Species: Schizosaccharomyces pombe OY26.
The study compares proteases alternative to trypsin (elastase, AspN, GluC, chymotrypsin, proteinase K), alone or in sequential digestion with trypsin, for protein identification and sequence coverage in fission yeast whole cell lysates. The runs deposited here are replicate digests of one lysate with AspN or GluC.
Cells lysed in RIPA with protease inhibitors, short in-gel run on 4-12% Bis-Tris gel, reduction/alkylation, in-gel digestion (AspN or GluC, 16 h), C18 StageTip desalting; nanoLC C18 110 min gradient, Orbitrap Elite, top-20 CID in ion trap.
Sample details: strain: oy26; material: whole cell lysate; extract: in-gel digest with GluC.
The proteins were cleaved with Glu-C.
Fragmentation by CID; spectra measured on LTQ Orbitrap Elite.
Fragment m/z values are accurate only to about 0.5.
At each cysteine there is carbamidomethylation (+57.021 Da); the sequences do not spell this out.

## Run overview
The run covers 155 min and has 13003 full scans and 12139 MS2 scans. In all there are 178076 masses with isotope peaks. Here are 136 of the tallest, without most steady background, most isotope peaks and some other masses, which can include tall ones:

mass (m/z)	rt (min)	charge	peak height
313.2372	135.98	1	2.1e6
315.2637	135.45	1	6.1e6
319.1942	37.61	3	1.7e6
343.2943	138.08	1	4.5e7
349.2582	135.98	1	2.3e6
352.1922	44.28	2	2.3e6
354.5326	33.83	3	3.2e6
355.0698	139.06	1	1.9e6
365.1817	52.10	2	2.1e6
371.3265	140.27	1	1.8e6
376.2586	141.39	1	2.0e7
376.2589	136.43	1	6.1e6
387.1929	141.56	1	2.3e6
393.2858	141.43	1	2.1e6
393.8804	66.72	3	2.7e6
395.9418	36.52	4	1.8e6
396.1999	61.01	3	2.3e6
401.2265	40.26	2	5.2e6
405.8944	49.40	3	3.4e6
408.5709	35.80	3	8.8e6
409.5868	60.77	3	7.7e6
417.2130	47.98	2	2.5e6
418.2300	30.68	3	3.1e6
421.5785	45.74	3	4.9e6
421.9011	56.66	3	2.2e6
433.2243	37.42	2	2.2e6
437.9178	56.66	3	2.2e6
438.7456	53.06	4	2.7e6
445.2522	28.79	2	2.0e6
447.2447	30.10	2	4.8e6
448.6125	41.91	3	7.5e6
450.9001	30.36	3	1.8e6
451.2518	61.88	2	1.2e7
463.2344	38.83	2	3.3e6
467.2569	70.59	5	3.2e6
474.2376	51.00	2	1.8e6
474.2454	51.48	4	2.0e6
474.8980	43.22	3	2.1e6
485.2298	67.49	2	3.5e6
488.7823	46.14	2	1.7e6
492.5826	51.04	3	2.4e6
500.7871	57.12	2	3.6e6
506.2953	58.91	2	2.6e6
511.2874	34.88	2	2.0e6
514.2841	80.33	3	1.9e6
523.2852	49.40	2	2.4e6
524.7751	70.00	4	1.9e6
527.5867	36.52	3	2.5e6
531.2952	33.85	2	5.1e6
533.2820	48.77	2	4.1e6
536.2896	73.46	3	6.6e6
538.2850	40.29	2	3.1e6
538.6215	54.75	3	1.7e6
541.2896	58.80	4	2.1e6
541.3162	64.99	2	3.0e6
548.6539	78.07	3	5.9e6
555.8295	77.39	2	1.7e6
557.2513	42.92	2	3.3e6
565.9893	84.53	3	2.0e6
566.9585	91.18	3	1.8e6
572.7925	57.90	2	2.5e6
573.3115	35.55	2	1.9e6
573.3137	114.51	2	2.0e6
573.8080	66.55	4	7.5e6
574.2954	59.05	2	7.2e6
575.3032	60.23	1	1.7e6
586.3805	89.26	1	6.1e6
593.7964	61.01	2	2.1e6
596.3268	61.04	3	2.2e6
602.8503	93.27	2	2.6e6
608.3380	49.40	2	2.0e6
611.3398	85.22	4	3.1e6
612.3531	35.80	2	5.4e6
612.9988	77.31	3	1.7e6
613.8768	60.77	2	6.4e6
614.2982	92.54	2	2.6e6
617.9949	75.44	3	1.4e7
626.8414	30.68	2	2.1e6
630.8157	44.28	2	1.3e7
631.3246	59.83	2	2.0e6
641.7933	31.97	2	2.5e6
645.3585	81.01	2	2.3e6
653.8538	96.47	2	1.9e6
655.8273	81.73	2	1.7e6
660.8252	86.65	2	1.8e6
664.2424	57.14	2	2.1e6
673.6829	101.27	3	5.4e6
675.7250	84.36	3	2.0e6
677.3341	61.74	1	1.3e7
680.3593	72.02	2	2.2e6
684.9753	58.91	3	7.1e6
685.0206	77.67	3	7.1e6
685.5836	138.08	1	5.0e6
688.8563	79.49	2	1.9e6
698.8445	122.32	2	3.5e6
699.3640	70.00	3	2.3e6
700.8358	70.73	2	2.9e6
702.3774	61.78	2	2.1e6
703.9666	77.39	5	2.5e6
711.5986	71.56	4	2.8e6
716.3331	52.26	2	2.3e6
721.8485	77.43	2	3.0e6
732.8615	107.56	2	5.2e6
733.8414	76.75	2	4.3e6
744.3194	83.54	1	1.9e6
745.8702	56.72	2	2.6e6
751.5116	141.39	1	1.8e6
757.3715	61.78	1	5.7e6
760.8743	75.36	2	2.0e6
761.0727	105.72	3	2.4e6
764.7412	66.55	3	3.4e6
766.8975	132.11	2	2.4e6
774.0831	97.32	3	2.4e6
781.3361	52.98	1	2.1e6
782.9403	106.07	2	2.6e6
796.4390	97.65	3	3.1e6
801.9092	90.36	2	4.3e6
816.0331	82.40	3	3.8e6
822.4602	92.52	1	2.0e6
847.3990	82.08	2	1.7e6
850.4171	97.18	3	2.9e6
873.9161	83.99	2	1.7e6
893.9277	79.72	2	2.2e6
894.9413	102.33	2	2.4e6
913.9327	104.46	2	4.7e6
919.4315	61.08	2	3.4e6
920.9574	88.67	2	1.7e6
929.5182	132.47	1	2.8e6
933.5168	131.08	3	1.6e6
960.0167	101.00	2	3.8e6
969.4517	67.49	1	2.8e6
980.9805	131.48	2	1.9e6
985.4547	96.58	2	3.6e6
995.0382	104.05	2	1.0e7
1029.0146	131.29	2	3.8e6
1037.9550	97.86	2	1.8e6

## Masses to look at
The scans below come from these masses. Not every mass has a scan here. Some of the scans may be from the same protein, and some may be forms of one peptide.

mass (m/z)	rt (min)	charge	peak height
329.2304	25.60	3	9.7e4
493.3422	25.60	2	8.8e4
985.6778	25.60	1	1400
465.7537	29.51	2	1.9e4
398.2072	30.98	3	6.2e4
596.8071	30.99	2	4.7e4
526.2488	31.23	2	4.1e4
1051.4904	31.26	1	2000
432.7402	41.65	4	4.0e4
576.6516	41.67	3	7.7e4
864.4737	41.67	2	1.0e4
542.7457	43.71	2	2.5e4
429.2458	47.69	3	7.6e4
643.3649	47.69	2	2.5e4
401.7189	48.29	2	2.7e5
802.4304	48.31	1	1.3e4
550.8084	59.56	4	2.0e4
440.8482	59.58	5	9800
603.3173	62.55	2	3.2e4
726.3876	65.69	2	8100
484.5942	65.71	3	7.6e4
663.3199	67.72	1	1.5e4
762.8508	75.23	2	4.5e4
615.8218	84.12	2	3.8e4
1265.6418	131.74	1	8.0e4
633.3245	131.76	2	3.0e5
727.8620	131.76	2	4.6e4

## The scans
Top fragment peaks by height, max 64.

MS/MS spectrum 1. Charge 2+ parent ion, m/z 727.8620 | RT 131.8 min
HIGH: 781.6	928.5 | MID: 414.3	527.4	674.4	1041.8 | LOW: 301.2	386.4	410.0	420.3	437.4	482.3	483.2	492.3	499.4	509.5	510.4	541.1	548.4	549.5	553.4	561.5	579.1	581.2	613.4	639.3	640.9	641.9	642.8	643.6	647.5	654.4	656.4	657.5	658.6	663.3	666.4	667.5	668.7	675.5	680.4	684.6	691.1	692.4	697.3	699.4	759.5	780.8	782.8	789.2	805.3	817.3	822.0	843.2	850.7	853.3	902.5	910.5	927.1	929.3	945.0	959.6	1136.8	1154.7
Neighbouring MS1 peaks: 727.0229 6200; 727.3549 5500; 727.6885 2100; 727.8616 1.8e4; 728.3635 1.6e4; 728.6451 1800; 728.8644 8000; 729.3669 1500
Putative peptide: no peptide assigned

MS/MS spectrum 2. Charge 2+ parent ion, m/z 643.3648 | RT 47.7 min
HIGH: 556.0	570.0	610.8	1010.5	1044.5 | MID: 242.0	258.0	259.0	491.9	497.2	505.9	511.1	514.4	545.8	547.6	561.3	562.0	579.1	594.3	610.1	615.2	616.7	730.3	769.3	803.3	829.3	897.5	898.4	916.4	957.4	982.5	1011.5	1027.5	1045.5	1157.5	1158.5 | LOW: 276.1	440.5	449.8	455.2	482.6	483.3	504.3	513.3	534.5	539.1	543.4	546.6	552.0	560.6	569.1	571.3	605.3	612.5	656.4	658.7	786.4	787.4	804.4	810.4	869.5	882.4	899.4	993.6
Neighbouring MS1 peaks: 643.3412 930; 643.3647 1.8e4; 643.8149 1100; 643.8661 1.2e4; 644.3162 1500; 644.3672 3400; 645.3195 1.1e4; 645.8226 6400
Putative peptide: KLGAIRGGGSLQE
Probability correct: 99%
Annotation: 570.0 = b12^2+, 1044.5 = y11, 1010.5 = b11, 1045.5 = y11 isotope, 897.5 = b10, 1157.5 = y12, 505.9 = b11^2+, 1011.5 = b11 isotope, 916.4 = y9, 803.3 = y8, 258.0 = y2-18, 1158.5 = y12 isotope, 579.1 = y12^2+, 982.5 = a11, 242.0 = b2, 1027.5 = y11-17, 786.4 = y8-17, 483.3 = b5, 810.4 = b9, 455.2 = a5, 869.5 = a10, 993.6 = b11-17, 804.4 = y8 isotope, 276.1 = y2

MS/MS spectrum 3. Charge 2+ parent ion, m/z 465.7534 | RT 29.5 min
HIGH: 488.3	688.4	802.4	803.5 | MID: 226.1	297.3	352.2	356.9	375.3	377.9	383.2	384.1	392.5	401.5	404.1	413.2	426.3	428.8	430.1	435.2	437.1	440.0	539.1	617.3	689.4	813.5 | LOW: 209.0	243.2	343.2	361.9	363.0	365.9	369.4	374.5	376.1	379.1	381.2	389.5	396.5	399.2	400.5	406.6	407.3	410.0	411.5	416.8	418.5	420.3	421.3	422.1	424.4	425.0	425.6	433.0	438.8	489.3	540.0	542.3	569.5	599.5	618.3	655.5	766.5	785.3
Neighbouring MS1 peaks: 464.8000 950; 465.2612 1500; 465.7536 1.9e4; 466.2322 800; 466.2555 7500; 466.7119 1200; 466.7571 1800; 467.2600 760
Putative peptide: KNAELRAE
Probability correct: 99%
Annotation: 802.4 = y7, 688.4 = y6, 488.3 = y4, 803.5 = y7 isotope, 617.3 = y5, 689.4 = y6 isotope, 375.3 = y3, 356.9 = b6^2+, 297.3 = b3-17, 226.1 = b2-17, 489.3 = y4 isotope, 618.3 = y5 isotope, 376.1 = y3 isotope, 766.5 = b7-17, 243.2 = b2

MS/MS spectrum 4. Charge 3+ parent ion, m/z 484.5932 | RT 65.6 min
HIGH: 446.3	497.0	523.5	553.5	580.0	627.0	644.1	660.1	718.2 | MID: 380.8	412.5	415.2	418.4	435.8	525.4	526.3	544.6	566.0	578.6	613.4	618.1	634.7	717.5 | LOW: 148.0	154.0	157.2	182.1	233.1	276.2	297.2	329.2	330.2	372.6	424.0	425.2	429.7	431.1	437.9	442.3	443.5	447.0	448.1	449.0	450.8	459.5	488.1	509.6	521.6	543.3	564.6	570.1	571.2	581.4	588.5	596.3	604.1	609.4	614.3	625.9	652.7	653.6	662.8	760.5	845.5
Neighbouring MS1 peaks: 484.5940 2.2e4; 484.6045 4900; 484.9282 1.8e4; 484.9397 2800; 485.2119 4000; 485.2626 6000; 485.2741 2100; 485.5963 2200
Putative peptide: QAFLTMSRQIKE
Probability correct: 99%
Annotation: 497.0 = y8^2+, 627.0 = y10^2+, 644.1 = b11-18^2+, 580.0 = b10-18^2+, 523.5 = b9-18^2+, 553.5 = y9^2+, 446.3 = y7^2+, 435.8 = b11^3+, 380.8 = y6^2+, 418.4 = y10^3+, 618.1 = y10-18^2+, 329.2 = b3-18, 182.1 = b2-18, 760.5 = y6, 276.2 = y2, 148.0 = y1, 543.3 = b5-18

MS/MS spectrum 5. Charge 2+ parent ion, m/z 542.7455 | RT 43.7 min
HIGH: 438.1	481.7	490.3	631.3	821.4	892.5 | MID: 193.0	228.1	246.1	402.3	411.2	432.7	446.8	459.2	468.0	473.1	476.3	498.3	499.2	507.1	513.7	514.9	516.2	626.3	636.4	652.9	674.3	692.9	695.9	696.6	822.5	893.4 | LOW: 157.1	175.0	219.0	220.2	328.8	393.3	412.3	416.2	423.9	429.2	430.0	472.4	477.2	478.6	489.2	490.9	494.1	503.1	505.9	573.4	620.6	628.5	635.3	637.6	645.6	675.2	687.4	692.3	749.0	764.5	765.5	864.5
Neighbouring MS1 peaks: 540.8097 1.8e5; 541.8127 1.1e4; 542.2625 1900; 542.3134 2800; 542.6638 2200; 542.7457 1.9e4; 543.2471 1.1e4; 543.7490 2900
Putative peptide: RMGNNTFASS
Probability correct: 99%
Annotation: 892.5 = b8, 821.4 = b7, 490.3 = b9^2+, 674.3 = b6, 893.4 = b8 isotope, 446.8 = b8^2+, 822.5 = b7 isotope, 193.0 = y2, 459.2 = b4, 626.3 = y6, 246.1 = y3-18, 411.2 = y4, 393.3 = y4-18, 573.4 = b5, 675.2 = b6 isotope, 175.0 = y2-18

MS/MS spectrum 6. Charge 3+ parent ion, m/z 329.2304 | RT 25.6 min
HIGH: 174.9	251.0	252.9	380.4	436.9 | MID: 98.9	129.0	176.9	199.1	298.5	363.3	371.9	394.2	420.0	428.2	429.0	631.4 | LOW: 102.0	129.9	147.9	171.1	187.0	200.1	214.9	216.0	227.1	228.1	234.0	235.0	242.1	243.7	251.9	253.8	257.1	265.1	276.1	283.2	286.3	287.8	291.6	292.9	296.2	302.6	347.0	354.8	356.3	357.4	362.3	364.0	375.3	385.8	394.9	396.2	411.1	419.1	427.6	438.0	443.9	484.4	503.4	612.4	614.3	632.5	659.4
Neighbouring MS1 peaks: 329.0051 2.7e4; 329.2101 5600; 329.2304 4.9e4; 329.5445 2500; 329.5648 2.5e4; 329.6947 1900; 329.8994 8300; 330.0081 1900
Putative peptide: LLKKKVKE
Probability correct: 99%
Annotation: 436.9 = y7^2+, 380.4 = y6^2+, 420.0 = b7^2+, 199.1 = a2, 631.4 = y5, 147.9 = y1, 503.4 = y4, 227.1 = b2, 375.3 = y3, 632.5 = y5 isotope, 276.1 = y2

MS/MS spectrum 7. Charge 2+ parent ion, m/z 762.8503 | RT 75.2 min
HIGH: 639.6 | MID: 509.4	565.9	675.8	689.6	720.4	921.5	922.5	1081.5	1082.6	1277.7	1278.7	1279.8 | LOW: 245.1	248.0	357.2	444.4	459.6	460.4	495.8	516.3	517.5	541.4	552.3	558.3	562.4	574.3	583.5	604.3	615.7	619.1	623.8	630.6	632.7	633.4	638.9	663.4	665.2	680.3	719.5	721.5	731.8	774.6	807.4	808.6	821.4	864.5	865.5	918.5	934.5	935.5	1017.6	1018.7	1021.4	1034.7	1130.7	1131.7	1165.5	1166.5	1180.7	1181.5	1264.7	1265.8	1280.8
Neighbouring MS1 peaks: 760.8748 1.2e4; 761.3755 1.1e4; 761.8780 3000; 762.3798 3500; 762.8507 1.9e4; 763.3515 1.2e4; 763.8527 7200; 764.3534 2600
Putative peptide: SCPVCGGSGFRVIE
Probability correct: 99%
Annotation: 639.6 = y12^2+, 1081.5 = y10, 1277.7 = y12, 1278.7 = y12 isotope, 921.5 = y9, 689.6 = b13^2+, 1082.6 = y10 isotope, 720.4 = y6, 922.5 = y9 isotope, 864.5 = y8, 516.3 = y4, 807.4 = y7, 719.5 = y13^2+, 1264.7 = b12, 248.0 = b2, 808.6 = y7 isotope, 541.4 = y10^2+, 1180.7 = y11, 604.3 = b5, 721.5 = y6 isotope, 1165.5 = b11, 663.4 = y5, 865.5 = y8 isotope, 1181.5 = y11 isotope, 1265.8 = b12 isotope

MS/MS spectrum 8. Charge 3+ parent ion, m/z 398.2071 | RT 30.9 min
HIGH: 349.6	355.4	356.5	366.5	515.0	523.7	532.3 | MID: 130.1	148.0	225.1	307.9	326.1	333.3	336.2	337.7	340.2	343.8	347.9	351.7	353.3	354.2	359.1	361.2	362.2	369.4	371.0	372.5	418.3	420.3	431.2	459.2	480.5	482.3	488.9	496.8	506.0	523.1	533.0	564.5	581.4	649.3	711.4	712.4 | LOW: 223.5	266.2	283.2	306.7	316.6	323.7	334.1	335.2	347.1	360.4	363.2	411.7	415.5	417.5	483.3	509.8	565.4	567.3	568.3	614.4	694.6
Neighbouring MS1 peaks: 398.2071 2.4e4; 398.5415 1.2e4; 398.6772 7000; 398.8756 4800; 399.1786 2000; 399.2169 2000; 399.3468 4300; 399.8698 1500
Putative peptide: [Acetyl]-SSHKPVRPNE
Probability correct: 99%
Annotation: 523.7 = b9^2+, 356.5 = y6^2+, 355.4 = y9^3+, 532.3 = y9^2+, 711.4 = y6, 488.9 = y8^2+, 326.1 = a3, 482.3 = b4, 148.0 = y1, 359.1 = y3, 420.3 = y7^2+, 130.1 = b1, 336.2 = b3-18, 712.4 = y6 isotope, 307.9 = y5^2+, 614.4 = y5, 483.3 = b4 isotope

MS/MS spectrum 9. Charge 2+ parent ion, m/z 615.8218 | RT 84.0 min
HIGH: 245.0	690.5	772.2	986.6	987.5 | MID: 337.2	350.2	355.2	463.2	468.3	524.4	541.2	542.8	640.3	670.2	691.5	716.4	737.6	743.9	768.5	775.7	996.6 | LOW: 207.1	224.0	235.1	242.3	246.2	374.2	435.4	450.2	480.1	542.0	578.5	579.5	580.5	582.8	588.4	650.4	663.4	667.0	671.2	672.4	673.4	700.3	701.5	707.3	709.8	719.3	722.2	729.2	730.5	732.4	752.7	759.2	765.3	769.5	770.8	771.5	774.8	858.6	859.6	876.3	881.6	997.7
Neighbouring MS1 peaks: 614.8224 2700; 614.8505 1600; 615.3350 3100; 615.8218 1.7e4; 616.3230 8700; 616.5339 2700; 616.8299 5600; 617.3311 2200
Putative peptide: SFDIKVPAGAPE
Probability correct: 99%
Annotation: 986.6 = b10, 245.0 = y2, 987.5 = b10 isotope, 690.5 = b6, 541.2 = y6, 768.5 = y8, 996.6 = y10, 350.2 = b3, 640.3 = y7, 355.2 = y4-18, 691.5 = b6 isotope, 463.2 = b4, 207.1 = a2, 858.6 = b8, 235.1 = b2, 997.7 = y10 isotope, 672.4 = b6-18, 881.6 = y9, 859.6 = b8 isotope

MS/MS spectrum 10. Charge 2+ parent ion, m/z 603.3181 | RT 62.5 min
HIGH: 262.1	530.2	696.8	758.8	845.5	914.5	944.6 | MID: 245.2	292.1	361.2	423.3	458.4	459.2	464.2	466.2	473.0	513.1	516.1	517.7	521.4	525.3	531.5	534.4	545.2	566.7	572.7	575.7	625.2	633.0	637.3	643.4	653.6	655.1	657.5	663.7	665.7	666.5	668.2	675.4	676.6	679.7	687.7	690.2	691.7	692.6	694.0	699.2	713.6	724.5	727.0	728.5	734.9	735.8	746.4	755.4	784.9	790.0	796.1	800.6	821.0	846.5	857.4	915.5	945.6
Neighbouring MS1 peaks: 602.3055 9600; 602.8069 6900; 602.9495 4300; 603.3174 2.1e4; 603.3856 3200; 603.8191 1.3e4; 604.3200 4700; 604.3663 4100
Putative peptide: YQNLRAVVNE
Probability correct: 99%
Annotation: 944.6 = b8, 845.5 = b7, 914.5 = y8, 262.1 = y2, 657.5 = b5-18, 945.6 = b8 isotope, 846.5 = b7 isotope, 675.4 = b5, 292.1 = b2, 361.2 = y3, 746.4 = b6, 915.5 = y8 isotope, 800.6 = y7

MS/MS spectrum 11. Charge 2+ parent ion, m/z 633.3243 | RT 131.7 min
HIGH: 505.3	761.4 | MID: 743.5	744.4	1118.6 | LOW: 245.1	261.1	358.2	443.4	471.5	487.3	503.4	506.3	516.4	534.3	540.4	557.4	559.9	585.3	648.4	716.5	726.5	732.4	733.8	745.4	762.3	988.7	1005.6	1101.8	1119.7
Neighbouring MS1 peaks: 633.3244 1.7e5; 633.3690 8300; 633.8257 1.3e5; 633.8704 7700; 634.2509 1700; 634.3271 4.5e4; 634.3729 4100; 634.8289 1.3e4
Putative peptide: FADSLNIPFLE
Probability correct: 99%
Annotation: 505.3 = y4, 761.4 = b7, 744.4 = b7-17, 1118.6 = y10 or b10, 743.5 = b7-18, 1005.6 = b9, 732.4 = y6, 648.4 = b6, 261.1 = y2, 762.3 = b7 isotope, 534.3 = b5, 487.3 = y4-18, 745.4 = b7-17 isotope

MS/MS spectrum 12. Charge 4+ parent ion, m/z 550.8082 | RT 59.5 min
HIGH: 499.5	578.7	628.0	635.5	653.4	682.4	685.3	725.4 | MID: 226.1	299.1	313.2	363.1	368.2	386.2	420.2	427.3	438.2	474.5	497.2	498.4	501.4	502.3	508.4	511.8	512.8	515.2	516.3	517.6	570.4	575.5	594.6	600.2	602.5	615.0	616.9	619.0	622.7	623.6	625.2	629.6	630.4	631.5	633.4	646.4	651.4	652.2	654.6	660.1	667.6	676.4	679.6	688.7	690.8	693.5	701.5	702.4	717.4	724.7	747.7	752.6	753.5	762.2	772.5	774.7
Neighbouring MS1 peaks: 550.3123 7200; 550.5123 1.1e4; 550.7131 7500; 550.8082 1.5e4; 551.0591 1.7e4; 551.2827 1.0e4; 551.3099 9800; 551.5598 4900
Putative peptide: GVNRLLVGNKSDMVDKKVVE
Probability correct: 99%
Annotation: 685.3 = b19^3+, 682.4 = y18^3+, 635.5 = b6-18, 653.4 = b6, 725.4 = y13^2+, 517.6 = b10-18^2+, 752.6 = b7, 774.7 = y14^2+, 474.5 = y4, 717.4 = y6, 654.6 = b6 isotope, 427.3 = b4, 575.5 = y10^2+, 602.5 = y5, 753.5 = b7 isotope

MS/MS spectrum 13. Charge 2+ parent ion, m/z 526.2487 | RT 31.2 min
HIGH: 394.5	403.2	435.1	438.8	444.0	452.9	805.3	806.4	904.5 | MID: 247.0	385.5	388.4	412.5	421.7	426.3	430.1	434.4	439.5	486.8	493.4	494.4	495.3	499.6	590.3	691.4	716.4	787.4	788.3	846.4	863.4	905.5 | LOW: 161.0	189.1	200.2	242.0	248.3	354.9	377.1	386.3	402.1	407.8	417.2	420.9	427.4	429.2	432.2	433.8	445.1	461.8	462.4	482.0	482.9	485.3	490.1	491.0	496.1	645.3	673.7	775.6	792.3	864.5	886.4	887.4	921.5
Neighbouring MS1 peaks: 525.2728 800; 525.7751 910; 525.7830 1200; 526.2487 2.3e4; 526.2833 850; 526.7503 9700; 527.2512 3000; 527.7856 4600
Putative peptide: TSAKDSTNVE
Probability correct: 99%
Annotation: 805.3 = b8, 452.9 = b9^2+, 904.5 = b9, 806.4 = b8 isotope, 403.2 = b8^2+, 905.5 = b9 isotope, 863.4 = y8, 247.0 = y2, 846.4 = y8-17, 788.3 = b8-17, 787.4 = b8-18, 691.4 = b7, 590.3 = b6, 388.4 = b4, 189.1 = b2, 887.4 = b9-17, 864.5 = y8 isotope, 462.4 = y4, 792.3 = y7, 886.4 = b9-18, 161.0 = a2, 432.2 = y8^2+, 242.0 = b3-18, 485.3 = b5-18

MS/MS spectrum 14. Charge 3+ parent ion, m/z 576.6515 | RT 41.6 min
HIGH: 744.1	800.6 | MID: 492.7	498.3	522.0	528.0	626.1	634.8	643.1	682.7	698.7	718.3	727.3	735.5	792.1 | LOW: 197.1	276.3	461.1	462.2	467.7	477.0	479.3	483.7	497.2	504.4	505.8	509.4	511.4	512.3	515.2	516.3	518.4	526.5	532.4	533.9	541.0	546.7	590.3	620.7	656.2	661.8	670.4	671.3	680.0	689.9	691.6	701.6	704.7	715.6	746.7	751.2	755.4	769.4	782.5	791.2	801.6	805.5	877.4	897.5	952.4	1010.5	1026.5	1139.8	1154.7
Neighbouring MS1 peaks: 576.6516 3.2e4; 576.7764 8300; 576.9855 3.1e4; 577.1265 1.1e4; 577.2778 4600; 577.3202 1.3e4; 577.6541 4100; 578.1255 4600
Relative to scan 2, the neutral mass is about 442.22 Da heavier. Shared peaks include that scan's b10, b11 and b11^2+. Shifted by that mass, divided by the ion's charge: scan 2's y2 to 718.3 (y6 here), y12^2+ to 800.6 (y16^2+ here).
Putative peptide: KLGAIRGGGSLQEKNAE
Probability correct: 99%
Annotation: 744.1 = y15^2+, 800.6 = y16^2+, 634.8 = b13^2+, 698.7 = b14^2+, 735.5 = b8-18 or y15-17^2+, 528.0 = b16^3+ or y16-18^3+, 718.3 = y6, 505.8 = b11^2+, 755.4 = b15^2+, 897.5 = b10, 461.1 = y4, 680.0 = y13^2+, 590.3 = y5, 1010.5 = b11

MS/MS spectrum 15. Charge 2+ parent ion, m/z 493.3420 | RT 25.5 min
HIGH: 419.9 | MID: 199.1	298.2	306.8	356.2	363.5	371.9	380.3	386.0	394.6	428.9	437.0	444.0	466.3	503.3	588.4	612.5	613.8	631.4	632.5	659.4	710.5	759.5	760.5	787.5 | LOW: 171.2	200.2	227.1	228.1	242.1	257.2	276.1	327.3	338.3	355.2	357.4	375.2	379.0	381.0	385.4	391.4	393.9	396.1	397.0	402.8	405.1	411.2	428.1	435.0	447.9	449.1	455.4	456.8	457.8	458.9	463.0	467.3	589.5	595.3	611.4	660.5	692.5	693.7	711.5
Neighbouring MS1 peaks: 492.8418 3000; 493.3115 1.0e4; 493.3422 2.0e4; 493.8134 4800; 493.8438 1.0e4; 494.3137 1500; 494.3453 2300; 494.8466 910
Same neutral mass as scan 6, in a different charge state and at about the same time. The peaks in common include scan 6's b2, b7^2+, y2, y3, y4, y5, y6^2+ and y7^2+.
Putative peptide: LLKKKVKE
Probability correct: 99%
Annotation: 419.9 = b7^2+, 437.0 = y7^2+, 759.5 = y6, 631.4 = y5, 380.3 = y6^2+, 199.1 = a2, 503.3 = y4, 710.5 = b6, 760.5 = y6 isotope, 632.5 = y5 isotope, 466.3 = b4-17, 692.5 = b6-18, 276.1 = y2, 227.1 = b2, 375.2 = y3, 711.5 = b6 isotope, 611.4 = b5, 327.3 = a3, 338.3 = b3-17, 355.2 = b3, 693.7 = b6-18 isotope

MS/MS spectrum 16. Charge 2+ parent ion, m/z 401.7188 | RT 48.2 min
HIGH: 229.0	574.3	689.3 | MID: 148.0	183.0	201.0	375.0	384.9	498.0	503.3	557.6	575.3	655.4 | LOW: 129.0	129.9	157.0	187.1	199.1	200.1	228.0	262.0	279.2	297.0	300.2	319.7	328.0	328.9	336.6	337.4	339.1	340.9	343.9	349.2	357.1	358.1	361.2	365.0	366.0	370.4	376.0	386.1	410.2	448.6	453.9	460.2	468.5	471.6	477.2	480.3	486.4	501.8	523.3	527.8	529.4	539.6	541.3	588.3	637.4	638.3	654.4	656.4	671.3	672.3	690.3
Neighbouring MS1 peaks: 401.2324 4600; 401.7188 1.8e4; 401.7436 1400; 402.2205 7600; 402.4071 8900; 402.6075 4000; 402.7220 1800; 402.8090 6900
Putative peptide: LDAKINE
Probability correct: 99%
Annotation: 574.3 = y5, 229.0 = b2, 689.3 = y6, 201.0 = a2, 655.4 = b6, 575.3 = y5 isotope, 375.0 = y3, 148.0 = y1, 503.3 = y4, 690.3 = y6 isotope, 656.4 = b6 isotope, 262.0 = y2, 410.2 = b4-18, 671.3 = y6-18, 541.3 = b5, 637.4 = b6-18, 358.1 = y3-17, 300.2 = b3, 357.1 = y3-18, 523.3 = b5-18

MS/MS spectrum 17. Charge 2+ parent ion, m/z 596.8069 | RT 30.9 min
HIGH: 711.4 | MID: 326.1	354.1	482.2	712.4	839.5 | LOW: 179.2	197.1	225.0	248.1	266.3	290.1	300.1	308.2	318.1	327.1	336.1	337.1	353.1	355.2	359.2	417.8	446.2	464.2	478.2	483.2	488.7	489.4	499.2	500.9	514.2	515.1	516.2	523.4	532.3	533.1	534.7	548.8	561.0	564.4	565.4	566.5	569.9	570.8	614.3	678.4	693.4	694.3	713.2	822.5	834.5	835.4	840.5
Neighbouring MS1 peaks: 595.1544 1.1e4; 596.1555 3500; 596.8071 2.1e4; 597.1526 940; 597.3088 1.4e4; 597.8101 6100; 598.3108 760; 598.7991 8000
The same neutral mass as scan 8, in a different charge state and at about the same time. Shared peaks include that scan's b4, y3, y6 and y9^2+.
Putative peptide: [Acetyl]-SSHKPVRPNE
Probability correct: 99%
Annotation: 711.4 = y6, 712.4 = y6 isotope, 482.2 = b4, 839.5 = y7, 354.1 = b3, 326.1 = a3, 532.3 = y9^2+, 515.1 = y4, 336.1 = b3-18, 840.5 = y7 isotope, 483.2 = b4 isotope, 834.5 = b7, 359.2 = y3, 694.3 = y6-17, 464.2 = b4-18, 355.2 = b3 isotope, 835.4 = b7 isotope, 516.2 = y4 isotope

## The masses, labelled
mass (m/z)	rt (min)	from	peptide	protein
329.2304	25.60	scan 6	LLKKKVKE	SPAC458.02c
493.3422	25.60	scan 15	LLKKKVKE	SPAC458.02c
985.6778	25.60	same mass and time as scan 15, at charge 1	LLKKKVKE	SPAC458.02c
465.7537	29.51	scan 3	KNAELRAE	SPAC458.02c
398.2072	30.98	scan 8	[Acetyl]-SSHKPVRPNE	SPAC458.02c
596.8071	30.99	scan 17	[Acetyl]-SSHKPVRPNE	SPAC458.02c
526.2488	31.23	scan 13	TSAKDSTNVE	ypt1
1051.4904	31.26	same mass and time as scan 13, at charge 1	TSAKDSTNVE	ypt1
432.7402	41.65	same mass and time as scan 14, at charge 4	KLGAIRGGGSLQEKNAE	SPAC458.02c
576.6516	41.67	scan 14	KLGAIRGGGSLQEKNAE	SPAC458.02c
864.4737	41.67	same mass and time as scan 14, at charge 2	KLGAIRGGGSLQEKNAE	SPAC458.02c
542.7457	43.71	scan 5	RMGNNTFASS	ypt1
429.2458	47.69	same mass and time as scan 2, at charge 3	KLGAIRGGGSLQE	SPAC458.02c
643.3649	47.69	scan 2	KLGAIRGGGSLQE	SPAC458.02c
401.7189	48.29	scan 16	LDAKINE	SPAC458.02c
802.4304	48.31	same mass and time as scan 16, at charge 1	LDAKINE	SPAC458.02c
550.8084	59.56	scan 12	GVNRLLVGNKSDMVDKKVVE	ypt1
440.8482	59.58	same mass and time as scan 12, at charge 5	GVNRLLVGNKSDMVDKKVVE	ypt1
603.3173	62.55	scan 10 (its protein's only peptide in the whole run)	YQNLRAVVNE	tps1 (rests on one peptide)
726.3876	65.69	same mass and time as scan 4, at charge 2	QAFLTMSRQIKE	ypt1
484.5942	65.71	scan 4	QAFLTMSRQIKE	ypt1
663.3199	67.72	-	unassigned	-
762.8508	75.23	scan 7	SCPVCGGSGFRVIE	spj1
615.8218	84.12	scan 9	SFDIKVPAGAPE	spj1
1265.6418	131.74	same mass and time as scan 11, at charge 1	FADSLNIPFLE	ypt1
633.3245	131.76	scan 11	FADSLNIPFLE	ypt1
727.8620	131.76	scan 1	unassigned	-

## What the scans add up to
- Scans 2, 3, 6, 8, 14, 15, 16 and 17: 6 peptides of Uncharacterized protein C458.02c (SPAC458.02c, Q9P3W6). These scans cover residues 2-11, 21-27, 38-58 and 86-93 of its 468 residues.
- Scans 4, 5, 11, 12 and 13: 5 peptides of GTP-binding protein ypt1 (ypt1, P11620). These scans cover residues 113-132 and 139-181 of its 203 residues.
- Scans 7 and 9: 2 peptides of DnaJ-related protein spj1 (spj1, O94625). These scans cover residues 171-184 and 227-238 of its 381 residues.